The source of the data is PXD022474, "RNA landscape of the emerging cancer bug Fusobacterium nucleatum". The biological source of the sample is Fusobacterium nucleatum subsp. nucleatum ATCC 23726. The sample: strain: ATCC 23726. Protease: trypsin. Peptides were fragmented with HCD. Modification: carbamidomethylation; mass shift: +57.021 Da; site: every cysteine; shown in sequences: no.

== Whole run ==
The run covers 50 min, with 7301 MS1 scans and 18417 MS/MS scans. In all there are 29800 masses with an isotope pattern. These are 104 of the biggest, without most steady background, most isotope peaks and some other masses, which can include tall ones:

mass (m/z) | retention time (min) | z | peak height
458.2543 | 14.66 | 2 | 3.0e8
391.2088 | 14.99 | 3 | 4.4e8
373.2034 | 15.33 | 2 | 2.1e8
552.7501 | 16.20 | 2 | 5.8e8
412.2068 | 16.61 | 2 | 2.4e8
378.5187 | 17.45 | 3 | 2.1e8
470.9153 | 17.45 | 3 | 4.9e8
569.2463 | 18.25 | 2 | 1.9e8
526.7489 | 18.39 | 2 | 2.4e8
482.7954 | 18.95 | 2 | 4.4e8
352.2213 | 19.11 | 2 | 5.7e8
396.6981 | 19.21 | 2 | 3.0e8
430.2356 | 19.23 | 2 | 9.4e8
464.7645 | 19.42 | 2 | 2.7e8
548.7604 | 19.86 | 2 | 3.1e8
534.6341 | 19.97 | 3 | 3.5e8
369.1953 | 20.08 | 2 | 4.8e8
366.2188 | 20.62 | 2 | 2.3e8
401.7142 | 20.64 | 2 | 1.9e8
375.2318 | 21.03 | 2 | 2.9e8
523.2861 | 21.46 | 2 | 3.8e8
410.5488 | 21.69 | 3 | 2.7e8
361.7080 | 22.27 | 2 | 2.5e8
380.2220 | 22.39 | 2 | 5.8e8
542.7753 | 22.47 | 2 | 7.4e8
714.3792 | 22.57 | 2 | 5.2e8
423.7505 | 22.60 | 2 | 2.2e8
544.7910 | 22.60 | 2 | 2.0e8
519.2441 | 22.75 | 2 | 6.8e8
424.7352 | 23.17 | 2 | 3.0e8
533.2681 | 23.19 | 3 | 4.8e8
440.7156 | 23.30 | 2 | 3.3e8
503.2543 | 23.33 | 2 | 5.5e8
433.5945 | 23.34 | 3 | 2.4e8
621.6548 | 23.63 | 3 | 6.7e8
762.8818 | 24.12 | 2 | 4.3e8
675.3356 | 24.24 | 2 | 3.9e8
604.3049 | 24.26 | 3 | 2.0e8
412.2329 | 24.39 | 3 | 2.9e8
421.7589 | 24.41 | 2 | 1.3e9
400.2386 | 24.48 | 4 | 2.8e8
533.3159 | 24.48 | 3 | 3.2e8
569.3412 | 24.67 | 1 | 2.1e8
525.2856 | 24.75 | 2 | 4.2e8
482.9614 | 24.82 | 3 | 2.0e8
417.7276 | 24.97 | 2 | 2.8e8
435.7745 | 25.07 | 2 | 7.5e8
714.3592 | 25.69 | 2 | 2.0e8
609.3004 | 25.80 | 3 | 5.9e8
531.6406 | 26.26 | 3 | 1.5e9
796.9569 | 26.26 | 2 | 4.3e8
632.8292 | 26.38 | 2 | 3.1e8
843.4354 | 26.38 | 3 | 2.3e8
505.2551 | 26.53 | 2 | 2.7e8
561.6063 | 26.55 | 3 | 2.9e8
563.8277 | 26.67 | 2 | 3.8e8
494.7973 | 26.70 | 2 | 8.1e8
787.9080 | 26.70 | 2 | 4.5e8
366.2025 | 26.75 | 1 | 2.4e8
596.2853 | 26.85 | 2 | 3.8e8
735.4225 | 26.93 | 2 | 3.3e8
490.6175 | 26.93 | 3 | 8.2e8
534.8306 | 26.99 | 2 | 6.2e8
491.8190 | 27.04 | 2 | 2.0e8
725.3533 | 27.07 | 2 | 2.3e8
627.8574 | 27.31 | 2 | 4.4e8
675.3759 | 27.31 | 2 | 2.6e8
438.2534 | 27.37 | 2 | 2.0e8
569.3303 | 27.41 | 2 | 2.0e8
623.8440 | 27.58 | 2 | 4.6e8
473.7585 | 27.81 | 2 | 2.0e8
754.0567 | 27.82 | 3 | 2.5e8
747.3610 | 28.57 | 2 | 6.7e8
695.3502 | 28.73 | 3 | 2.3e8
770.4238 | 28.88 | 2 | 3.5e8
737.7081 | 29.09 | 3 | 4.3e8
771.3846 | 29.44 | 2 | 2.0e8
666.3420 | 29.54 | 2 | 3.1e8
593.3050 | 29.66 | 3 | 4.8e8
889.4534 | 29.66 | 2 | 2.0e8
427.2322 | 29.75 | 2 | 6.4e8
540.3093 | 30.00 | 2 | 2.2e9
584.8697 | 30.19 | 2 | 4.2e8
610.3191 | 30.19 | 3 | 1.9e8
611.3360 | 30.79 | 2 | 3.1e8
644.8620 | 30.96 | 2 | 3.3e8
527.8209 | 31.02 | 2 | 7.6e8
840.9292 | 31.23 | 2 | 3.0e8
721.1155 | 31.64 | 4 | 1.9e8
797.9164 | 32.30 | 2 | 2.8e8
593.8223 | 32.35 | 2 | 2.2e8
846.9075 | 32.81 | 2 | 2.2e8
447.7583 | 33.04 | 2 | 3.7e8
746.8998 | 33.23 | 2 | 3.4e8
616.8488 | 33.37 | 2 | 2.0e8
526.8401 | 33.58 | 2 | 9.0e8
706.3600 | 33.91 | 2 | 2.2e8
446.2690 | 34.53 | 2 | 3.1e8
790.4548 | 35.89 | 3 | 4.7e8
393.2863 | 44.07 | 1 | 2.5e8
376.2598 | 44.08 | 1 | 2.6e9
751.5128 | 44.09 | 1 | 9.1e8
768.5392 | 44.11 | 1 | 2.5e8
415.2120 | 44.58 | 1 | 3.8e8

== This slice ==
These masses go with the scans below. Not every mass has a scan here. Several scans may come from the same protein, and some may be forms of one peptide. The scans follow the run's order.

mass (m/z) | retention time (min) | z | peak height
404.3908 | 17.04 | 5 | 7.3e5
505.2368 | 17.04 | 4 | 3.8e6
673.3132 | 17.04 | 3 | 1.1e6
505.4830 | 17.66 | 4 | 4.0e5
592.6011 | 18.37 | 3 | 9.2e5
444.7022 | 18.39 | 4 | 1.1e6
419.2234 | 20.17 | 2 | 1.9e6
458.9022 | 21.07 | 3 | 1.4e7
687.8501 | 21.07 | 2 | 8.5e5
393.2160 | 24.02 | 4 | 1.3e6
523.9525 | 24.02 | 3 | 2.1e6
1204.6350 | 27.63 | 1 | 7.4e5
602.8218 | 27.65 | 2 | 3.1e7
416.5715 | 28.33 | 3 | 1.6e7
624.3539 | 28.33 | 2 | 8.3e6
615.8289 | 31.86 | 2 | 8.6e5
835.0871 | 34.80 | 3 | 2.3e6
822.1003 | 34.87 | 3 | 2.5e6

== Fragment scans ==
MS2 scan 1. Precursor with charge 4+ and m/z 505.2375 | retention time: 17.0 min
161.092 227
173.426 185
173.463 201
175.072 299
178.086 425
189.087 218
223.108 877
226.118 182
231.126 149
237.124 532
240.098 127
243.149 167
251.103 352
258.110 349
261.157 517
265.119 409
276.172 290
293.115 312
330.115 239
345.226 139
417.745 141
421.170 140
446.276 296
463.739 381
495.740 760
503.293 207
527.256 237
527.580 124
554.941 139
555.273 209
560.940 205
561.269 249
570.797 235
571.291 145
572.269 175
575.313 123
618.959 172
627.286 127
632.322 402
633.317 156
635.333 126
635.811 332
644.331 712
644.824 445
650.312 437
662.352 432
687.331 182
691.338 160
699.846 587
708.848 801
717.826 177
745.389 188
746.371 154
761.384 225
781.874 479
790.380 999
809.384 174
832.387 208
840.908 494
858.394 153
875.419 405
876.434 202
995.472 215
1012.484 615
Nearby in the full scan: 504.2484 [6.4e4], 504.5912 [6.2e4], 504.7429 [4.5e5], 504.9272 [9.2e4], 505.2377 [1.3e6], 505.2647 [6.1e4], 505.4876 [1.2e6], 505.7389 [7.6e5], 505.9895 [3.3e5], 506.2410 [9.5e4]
ID: YSSTYEFKHNEENKNK
Reliability: 99%
Protein: DNA polymerase III, beta subunit (dnaN, D5RFT5)
Matched peaks:
y2+ 261.157
y4+ 503.293
y6+ 761.384
y7+ 875.419
y8+ 1012.484
y9++ 570.797
y10++ 644.331
y11++ 708.848
y12++ 790.380
y12+++ 527.256
y13++ 840.908
y13+++ 560.940
y15+++ 618.959
b2+ 251.103
b9++ 572.269
y7-NH3+ 858.394
y8-NH3+ 995.472
y10-H2O++ 635.333
y10-NH3++ 635.811
y11-H2O++ 699.846
y12-NH3++ 781.874
y13-NH3++ 832.387
b4-H2O+ 421.170
a2+ 223.108
int ST-CO 161.092
int SS 175.072
int ST 189.087
int TY-CO 237.124
int TY 265.119
int FK 276.172
int YE 293.115
y13+++ M+1 561.269
Likely interfering peptide: QAM[+15.9949]SETGIR [z=2] - y3+ 345.226, y4+ 446.276, y5+ 575.313, y6+ 662.352, y7+ 809.384

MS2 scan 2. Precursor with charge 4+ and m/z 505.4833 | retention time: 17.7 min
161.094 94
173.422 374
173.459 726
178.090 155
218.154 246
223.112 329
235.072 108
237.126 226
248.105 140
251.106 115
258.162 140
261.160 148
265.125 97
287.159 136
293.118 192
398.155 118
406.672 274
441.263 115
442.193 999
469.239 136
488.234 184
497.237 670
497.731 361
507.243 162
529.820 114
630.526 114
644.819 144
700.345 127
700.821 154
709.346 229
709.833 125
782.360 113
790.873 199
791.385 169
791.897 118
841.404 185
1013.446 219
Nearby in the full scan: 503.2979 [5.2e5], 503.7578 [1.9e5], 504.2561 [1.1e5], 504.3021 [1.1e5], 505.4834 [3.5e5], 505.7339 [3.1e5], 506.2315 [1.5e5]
ID: YSSTYEFKHN[+0.9840]EENKNK
Reliability: 45%
Alternative assignments: YSSTYEFKHNEEN[+0.9840]KNK (35%); none of these (20%)
The fragments leave the site open.
Protein: DNA polymerase III, beta subunit (dnaN, D5RFT5), if the peptide is right
Matched peaks (best match):
y2+ 261.160
y8+ 1013.446
y8++ 507.243
y10++ 644.819
y11++ 709.346
y12++ 790.873
y13++ 841.404
b2+ 251.106
y11-H2O++ 700.345
y11-NH3++ 700.821
y12-NH3++ 782.360
a2+ 223.112

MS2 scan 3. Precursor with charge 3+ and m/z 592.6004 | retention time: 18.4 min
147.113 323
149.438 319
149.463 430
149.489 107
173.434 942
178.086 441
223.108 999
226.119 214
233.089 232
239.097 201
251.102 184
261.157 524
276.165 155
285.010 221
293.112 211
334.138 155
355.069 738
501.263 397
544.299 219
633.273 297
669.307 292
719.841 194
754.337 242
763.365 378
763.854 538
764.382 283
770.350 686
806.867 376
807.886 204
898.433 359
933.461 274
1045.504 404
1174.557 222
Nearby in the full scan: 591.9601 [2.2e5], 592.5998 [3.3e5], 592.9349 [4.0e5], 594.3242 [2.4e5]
Compared with scan 1, the neutral mass is about 242.14 Da lighter. The peaks in common include that scan's b2+ and y2+. Shifted by that mass, divided by the ion's charge: that scan's y7+ to 633.273 (y5+ here), y8+ to 770.350 (y6+ here), y12++ to 669.307 (y10++ here), y13++ to 719.841 (y11++ here).
ID: YSSTYEFKHNEENK
Reliability: 99%
Protein: DNA polymerase III, beta subunit (dnaN, D5RFT5)
Matched peaks:
y1+ 147.113
y2+ 261.157
y5+ 633.273
y6+ 770.350
y7+ 898.433
y8+ 1045.504
y9+ 1174.557
y10++ 669.307
y11++ 719.841
y12++ 763.365
y13++ 806.867
b2+ 251.102
y12-H2O++ 754.337
b2-H2O+ 233.089
a2+ 223.108
int YE 293.112

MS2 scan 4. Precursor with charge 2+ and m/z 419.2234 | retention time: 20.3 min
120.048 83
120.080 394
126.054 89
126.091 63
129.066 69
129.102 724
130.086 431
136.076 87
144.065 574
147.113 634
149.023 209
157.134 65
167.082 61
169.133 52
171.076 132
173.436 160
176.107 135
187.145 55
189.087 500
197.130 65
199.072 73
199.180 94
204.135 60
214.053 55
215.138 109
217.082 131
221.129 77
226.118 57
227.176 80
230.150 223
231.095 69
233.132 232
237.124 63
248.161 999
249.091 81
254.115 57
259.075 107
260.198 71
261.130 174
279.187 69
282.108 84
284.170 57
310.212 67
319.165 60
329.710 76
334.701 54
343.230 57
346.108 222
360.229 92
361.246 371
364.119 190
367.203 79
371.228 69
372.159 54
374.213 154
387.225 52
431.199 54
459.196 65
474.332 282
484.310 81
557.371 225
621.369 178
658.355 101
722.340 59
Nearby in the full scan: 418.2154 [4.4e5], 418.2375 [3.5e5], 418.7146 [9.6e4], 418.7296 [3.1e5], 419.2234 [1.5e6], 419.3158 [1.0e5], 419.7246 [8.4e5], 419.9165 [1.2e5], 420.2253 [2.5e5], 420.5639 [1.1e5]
ID: DTM[+15.9949]IITK
Reliability: 85%
Alternative assignments: none of these (15%)
Protein: DNA polymerase III, beta subunit (dnaN, D5RFT5)
Matched peaks:
y1+ 147.113
y2+ 248.161
y3+ 361.246
y4+ 474.332
y5+ 621.369
b2+ 217.082
b3+ 364.119
y1-H2O+ 129.102
y1-NH3+ 130.086
y2-H2O+ 230.150
y3-H2O+ 343.230
y5-CH4SO+ 557.371
b2-H2O+ 199.072
b3-H2O+ 346.108
b4-H2O+ 459.196
a2+ 189.087
precursor-CH4SO++ 387.225
int IT-CO 187.145
int IT-H2O 197.130
int II-CO 199.180
int IT 215.138
int II 227.176
int M[+15.9949]I-CO 233.132
int TM[+15.9949] 249.091
int M[+15.9949]I 261.130
int M[+15.9949]II 374.213

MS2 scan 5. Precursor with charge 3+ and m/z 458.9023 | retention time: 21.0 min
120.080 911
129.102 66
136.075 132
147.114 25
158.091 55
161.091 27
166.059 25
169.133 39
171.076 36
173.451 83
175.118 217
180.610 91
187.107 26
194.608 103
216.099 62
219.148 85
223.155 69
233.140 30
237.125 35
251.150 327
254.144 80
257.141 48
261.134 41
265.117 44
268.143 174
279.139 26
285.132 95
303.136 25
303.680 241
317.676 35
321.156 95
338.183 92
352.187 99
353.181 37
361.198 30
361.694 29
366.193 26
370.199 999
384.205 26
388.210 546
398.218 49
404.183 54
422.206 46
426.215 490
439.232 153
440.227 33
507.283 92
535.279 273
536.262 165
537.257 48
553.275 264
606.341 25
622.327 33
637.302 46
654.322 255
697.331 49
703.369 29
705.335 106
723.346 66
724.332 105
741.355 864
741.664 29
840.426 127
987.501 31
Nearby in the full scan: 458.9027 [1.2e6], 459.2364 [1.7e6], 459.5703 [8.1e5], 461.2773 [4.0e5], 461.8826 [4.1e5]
ID: HLHFVSTNTYR
Reliability: 99%
Protein: DNA polymerase III, beta subunit (dnaN, D5RFT5)
Matched peaks:
y1+ 175.118
y2+ 338.183
y3+ 439.232
y4+ 553.275
y5+ 654.322
y6+ 741.355
y7+ 840.426
y8+ 987.501
b2+ 251.150
b3+ 388.210
b3++ 194.608
b4+ 535.279
b4++ 268.143
b5++ 317.676
b6++ 361.198
y1-NH3+ 158.091
y2-NH3+ 321.156
y3-NH3+ 422.206
y5-NH3+ 637.302
y6-H2O+ 723.346
y6-NH3+ 724.332
b2-H2O+ 233.140
b3-H2O+ 370.199
b6-H2O+ 703.369
b6-H2O++ 352.187
a2+ 223.155
a4+ 507.283
int VS 187.107
int TN 216.099
int TY-CO 237.125
int TY 265.117
int HFV 384.205
int LHF 398.218
F immonium 120.080
Y immonium 136.075

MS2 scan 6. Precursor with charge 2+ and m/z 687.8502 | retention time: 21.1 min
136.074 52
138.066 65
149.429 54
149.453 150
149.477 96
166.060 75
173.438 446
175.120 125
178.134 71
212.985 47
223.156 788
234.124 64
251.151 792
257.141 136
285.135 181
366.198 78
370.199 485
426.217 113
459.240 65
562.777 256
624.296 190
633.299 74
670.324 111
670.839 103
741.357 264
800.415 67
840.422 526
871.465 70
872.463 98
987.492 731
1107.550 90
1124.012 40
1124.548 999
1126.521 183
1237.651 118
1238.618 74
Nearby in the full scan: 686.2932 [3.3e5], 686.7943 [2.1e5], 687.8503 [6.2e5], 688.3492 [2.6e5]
The same neutral mass as scan 5, in a different charge state and at about the same time. Shared peaks include scan 5's b2+, y1+, y6+, y7+ and y8+.
ID: HLHFVSTNTYR
Reliability: 99%
Protein: DNA polymerase III, beta subunit (dnaN, D5RFT5)
Matched peaks:
y1+ 175.120
y6+ 741.357
y7+ 840.422
y8+ 987.492
y9+ 1124.548
y9++ 562.777
y10+ 1237.651
b2+ 251.151
b3-H2O+ 370.199
a2+ 223.156
int HF-CO 257.141
int HF 285.135
Y immonium 136.074

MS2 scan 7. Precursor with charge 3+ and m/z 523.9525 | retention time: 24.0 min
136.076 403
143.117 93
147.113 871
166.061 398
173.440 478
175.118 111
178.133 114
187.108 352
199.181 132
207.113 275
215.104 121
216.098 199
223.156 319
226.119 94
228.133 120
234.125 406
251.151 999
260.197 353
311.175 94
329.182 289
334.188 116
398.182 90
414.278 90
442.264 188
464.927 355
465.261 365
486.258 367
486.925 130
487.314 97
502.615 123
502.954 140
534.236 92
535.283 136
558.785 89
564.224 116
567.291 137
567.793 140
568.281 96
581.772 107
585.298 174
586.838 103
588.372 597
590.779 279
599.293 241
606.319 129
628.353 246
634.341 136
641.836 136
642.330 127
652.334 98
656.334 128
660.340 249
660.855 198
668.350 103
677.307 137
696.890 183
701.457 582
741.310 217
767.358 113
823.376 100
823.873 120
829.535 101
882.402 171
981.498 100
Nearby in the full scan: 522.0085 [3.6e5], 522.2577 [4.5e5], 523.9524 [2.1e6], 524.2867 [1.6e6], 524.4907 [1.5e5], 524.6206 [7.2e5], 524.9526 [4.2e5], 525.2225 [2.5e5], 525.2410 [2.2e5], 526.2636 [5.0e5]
ID: LHM[+15.9949]NNDKLTNLLK
Reliability: 99%
Protein: DNA polymerase III, beta subunit (dnaN, D5RFT5)
Matched peaks:
y1+ 147.113
y2+ 260.197
y5+ 588.372
y6+ 701.457
y7+ 829.535
y10++ 586.838
y11++ 660.340
y12+++ 486.258
b2+ 251.151
b3+ 398.182
b6+ 741.310
b10++ 599.293
y11-CH4SO++ 628.353
b3-CH4SO+ 334.188
b10-NH3++ 590.779
a2+ 223.156
int LTN 329.182
int LTNL 442.264

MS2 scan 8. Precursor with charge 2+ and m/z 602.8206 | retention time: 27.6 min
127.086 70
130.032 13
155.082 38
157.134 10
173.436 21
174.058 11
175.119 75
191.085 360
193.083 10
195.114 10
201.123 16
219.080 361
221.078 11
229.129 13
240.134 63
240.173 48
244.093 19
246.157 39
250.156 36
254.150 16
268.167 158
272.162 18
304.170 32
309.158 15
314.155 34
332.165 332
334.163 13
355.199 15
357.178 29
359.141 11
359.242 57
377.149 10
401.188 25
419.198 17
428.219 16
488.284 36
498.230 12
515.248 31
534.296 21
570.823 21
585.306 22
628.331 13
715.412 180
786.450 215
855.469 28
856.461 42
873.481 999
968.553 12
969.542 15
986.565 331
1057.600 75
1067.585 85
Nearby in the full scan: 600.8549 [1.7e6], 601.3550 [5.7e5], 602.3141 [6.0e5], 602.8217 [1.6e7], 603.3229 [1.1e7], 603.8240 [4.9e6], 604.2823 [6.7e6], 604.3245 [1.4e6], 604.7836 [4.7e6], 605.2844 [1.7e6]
ID: M[+15.9949]AISALNEIAR
Reliability: 95%
Protein: DNA polymerase III, beta subunit (dnaN, D5RFT5)
Matched peaks:
y1+ 175.119
y2+ 246.157
y3+ 359.242
y4+ 488.284
y6+ 715.412
y7+ 786.450
y8+ 873.481
y9+ 986.565
y10+ 1057.600
b2+ 219.080
b3+ 332.165
b4+ 419.198
y2-NH3+ 229.129
y8-H2O+ 855.469
y8-NH3+ 856.461
y9-H2O+ 968.553
y9-NH3+ 969.542
b2-CH4SO+ 155.082
b3-CH4SO+ 268.167
b3-H2O+ 314.155
b4-CH4SO+ 355.199
b4-H2O+ 401.188
b6-H2O+ 585.306
a2+ 191.085
a3+ 304.170
precursor-CH4SO++ 570.823
int IS 201.123
int NE 244.093
int AIS-H2O 254.150
int AIS 272.162
int LNE 357.178
int ALNE 428.219

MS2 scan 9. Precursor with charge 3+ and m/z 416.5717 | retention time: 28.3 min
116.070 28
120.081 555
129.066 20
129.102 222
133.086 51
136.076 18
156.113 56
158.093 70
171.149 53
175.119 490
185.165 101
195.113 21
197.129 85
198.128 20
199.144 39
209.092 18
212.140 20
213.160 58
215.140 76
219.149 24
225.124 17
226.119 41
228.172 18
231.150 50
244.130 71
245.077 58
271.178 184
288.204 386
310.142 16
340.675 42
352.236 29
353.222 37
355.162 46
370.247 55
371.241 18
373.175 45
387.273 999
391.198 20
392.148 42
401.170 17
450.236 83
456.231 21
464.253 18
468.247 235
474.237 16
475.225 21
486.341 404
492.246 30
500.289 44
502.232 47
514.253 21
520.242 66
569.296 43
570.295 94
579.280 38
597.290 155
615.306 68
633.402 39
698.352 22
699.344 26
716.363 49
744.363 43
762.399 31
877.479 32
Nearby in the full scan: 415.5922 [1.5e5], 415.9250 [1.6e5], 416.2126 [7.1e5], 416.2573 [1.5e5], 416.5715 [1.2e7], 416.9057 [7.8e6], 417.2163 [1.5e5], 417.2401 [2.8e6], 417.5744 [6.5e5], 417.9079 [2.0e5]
ID: EIKDEFVVLR
Reliability: 99%
Protein: DNA polymerase III, beta subunit (dnaN, D5RFT5)
Matched peaks:
y1+ 175.119
y2+ 288.204
y3+ 387.273
y4+ 486.341
y5+ 633.402
y7+ 877.479
b5+ 615.306
y1-NH3+ 158.093
y2-NH3+ 271.178
y3-NH3+ 370.247
b2-H2O+ 225.124
b3-H2O+ 353.222
b4-H2O+ 468.247
b5-H2O+ 597.290
b6-H2O+ 744.363
b6-NH3++ 373.175
a2+ 215.140
int VV-CO 171.149
int VL-CO 185.165
int VV 199.144
int VL 213.160
int KD 244.130
int DE 245.077
int DEF 392.148
int KDEF 520.242
F immonium 120.081

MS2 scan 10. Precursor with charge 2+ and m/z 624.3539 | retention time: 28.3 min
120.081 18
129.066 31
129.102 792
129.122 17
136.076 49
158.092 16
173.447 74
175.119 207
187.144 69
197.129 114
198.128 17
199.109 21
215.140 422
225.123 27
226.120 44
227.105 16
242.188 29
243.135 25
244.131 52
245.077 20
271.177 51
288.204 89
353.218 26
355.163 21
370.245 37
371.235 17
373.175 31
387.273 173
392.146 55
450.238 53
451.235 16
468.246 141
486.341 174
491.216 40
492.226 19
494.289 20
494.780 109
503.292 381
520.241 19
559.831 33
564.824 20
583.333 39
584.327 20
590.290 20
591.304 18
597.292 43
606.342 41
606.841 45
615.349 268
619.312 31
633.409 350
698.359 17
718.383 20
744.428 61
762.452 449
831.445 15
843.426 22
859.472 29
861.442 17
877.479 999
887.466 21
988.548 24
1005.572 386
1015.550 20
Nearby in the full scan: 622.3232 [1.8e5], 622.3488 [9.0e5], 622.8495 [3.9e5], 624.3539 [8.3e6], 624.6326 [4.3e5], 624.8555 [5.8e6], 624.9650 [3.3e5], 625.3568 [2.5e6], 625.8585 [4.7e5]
Same neutral mass as scan 9, at another charge and at about the same time. The peaks in common include scan 9's y1+, y2+, y3+, y4+, y5+ and y7+.
ID: EIKDEFVVLR
Reliability: 99%
Protein: DNA polymerase III, beta subunit (dnaN, D5RFT5)
Matched peaks:
y1+ 175.119
y2+ 288.204
y3+ 387.273
y4+ 486.341
y5+ 633.409
y6+ 762.452
y7+ 877.479
y8+ 1005.572
y8++ 503.292
y9++ 559.831
b2+ 243.135
b3+ 371.235
b7+ 861.442
y1-NH3+ 158.092
y2-NH3+ 271.177
y3-NH3+ 370.245
y7-H2O+ 859.472
y8-NH3+ 988.548
y8-H2O++ 494.289
y8-NH3++ 494.780
b2-H2O+ 225.123
b3-H2O+ 353.218
b4-H2O+ 468.246
b5-H2O+ 597.292
b6-NH3++ 373.175
b7-H2O+ 843.426
a2+ 215.140
precursor-H2O++ 615.349
int IK 242.188
int KD 244.131
int DE 245.077
int DEF 392.146
int DEFV 491.216
int KDEF 520.241
F immonium 120.081

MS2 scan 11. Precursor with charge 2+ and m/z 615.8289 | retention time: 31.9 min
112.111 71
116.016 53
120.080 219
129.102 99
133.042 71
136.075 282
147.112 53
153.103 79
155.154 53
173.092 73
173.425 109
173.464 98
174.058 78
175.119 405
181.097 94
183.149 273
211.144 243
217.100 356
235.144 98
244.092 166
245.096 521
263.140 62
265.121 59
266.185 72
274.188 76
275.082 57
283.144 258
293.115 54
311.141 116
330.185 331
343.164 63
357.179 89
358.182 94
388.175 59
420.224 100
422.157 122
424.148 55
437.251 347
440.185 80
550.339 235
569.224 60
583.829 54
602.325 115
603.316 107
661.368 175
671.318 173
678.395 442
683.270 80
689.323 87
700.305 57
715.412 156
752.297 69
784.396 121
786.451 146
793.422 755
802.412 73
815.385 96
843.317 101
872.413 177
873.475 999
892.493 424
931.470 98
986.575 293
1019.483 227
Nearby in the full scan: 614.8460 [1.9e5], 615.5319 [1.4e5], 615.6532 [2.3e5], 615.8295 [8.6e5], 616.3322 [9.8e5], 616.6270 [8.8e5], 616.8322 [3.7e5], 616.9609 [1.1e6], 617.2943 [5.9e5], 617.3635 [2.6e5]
Compared with scan 8, this peptide measures about 26.02 Da heavier. Shared peaks include that scan's y1+, y6+, y7+, y8+ and y9+. Shifted by that mass: scan 8's b2+ to 245.096, b3+ to 358.182.
ID: [+42.0106]-MAISALNEIAR
Reliability: 85%
Alternative assignments: none of these (15%)
Protein: DNA polymerase III, beta subunit (dnaN, D5RFT5)
Matched peaks:
y1+ 175.119
y5+ 602.325
y6+ 715.412
y7+ 786.451
y8+ 873.475
y8++ 437.251
y9+ 986.575
b1+ 174.058
b2+ 245.096
b3+ 358.182
b8+ 872.413
a2+ 217.100
a3+ 330.185
int LNE 357.179

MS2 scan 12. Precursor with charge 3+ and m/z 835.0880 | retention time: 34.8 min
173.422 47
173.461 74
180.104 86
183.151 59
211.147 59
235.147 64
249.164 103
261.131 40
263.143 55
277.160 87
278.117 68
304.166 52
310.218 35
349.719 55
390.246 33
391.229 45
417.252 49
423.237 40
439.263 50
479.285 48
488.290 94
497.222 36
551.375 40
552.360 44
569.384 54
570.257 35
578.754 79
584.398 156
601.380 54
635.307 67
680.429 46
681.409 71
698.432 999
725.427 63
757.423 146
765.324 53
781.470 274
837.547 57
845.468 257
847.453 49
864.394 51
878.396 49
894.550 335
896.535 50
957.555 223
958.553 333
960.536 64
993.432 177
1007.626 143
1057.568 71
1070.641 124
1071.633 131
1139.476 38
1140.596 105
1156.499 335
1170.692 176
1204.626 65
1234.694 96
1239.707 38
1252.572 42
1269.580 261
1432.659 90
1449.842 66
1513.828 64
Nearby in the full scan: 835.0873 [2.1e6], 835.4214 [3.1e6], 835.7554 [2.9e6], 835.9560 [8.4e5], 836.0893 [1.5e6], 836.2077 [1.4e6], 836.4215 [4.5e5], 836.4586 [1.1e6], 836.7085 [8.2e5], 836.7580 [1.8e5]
ID: VYEKDNDEYIYILM[+15.9949]PLALRE
Reliability: 99%
Protein: DNA polymerase III, beta subunit (dnaN, D5RFT5)
Matched peaks:
y2+ 304.166
y3+ 417.252
y4+ 488.290
y5+ 601.380
y6+ 698.432
y6++ 349.719
y7+ 845.468
y7++ 423.237
y8+ 958.553
y9+ 1071.633
y10+ 1234.694
b2+ 263.143
b5+ 635.307
b7+ 864.394
b8+ 993.432
b8++ 497.222
b9+ 1156.499
b9++ 578.754
b10+ 1269.580
b11+ 1432.659
y6-NH3+ 681.409
y7-CH4SO+ 781.470
y8-CH4SO+ 894.550
b9-NH3+ 1139.476
a2+ 235.147
int PL-CO 183.151
int PL 211.147
int YI-CO 249.164
int LM[+15.9949] 261.131
int YI 277.160
int IYI 390.246
int PLALR 551.375

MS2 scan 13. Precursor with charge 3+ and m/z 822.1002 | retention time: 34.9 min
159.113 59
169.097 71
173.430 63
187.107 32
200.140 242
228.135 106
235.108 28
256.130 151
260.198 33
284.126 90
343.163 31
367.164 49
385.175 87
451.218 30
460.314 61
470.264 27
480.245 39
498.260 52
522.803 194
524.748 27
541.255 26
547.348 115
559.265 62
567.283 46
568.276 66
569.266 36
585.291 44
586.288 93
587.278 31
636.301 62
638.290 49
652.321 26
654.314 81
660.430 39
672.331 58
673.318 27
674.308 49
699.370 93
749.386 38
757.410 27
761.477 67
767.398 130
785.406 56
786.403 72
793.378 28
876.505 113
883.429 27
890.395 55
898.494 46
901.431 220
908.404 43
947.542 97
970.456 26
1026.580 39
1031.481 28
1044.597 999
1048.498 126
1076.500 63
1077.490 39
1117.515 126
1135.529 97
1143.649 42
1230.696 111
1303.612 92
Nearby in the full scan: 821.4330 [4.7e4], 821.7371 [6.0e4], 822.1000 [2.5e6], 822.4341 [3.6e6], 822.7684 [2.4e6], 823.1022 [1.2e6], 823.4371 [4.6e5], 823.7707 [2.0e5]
ID: NIDKDISDFSVSVPADTISSIIK
Reliability: 99%
Protein: DNA polymerase III, beta subunit (dnaN, D5RFT5)
Matched peaks:
y2+ 260.198
y4+ 460.314
y5+ 547.348
y6+ 660.430
y7+ 761.477
y8+ 876.505
y9+ 947.542
y10+ 1044.597
y10++ 522.803
y12+ 1230.696
b2+ 228.135
b3+ 343.163
b5+ 586.288
b6+ 699.370
b7+ 786.403
b8+ 901.431
b8++ 451.218
b9+ 1048.498
b9++ 524.748
b10+ 1135.529
b10++ 568.276
y10-H2O+ 1026.580
b8-H2O+ 883.429
b9-NH3+ 1031.481
b10-H2O+ 1117.515
b10-H2O++ 559.265
b12-H2O+ 1303.612
b12-H2O++ 652.321
a2+ 200.140
int SV-CO 159.113
int PA 169.097
int SV 187.107
int FS 235.108
int PAD 284.126
int PADT 385.175
int PADTI 498.260
int PADTIS 585.291

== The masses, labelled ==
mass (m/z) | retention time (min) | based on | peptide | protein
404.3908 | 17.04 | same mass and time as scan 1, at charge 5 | YSSTYEFKHNEENKNK | dnaN
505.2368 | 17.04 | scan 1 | YSSTYEFKHNEENKNK | dnaN
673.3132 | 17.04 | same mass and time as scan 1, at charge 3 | YSSTYEFKHNEENKNK | dnaN
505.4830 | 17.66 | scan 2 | YSSTYEFKHN[+0.9840]EENKNK (only a guess) | dnaN, if the peptide is right
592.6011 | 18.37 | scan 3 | YSSTYEFKHNEENK | dnaN
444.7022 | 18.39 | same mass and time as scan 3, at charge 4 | YSSTYEFKHNEENK | dnaN
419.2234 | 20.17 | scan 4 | DTM[+15.9949]IITK | dnaN
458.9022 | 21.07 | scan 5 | HLHFVSTNTYR | dnaN
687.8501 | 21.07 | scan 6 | HLHFVSTNTYR | dnaN
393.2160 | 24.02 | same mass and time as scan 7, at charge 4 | LHM[+15.9949]NNDKLTNLLK | dnaN
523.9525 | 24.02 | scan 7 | LHM[+15.9949]NNDKLTNLLK | dnaN
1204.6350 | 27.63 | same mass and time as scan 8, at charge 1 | M[+15.9949]AISALNEIAR | dnaN
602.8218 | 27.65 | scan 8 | M[+15.9949]AISALNEIAR | dnaN
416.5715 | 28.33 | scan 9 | EIKDEFVVLR | dnaN
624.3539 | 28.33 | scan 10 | EIKDEFVVLR | dnaN
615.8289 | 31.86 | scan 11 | [+42.0106]-MAISALNEIAR | dnaN
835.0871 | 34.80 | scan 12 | VYEKDNDEYIYILM[+15.9949]PLALRE | dnaN
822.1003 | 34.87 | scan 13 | NIDKDISDFSVSVPADTISSIIK | dnaN

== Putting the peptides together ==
- Scans 1, 3, 4, 5, 6, 7, 8, 9, 10, 11, 12 and 13: 9 peptides of DNA polymerase III, beta subunit (dnaN, D5RFT5). These scans cover residues 81-90, 169-179, 186-208, 233-239, 261-273, 287-313 and 362-381 of its 381 residues. Scan 2 may belong here too.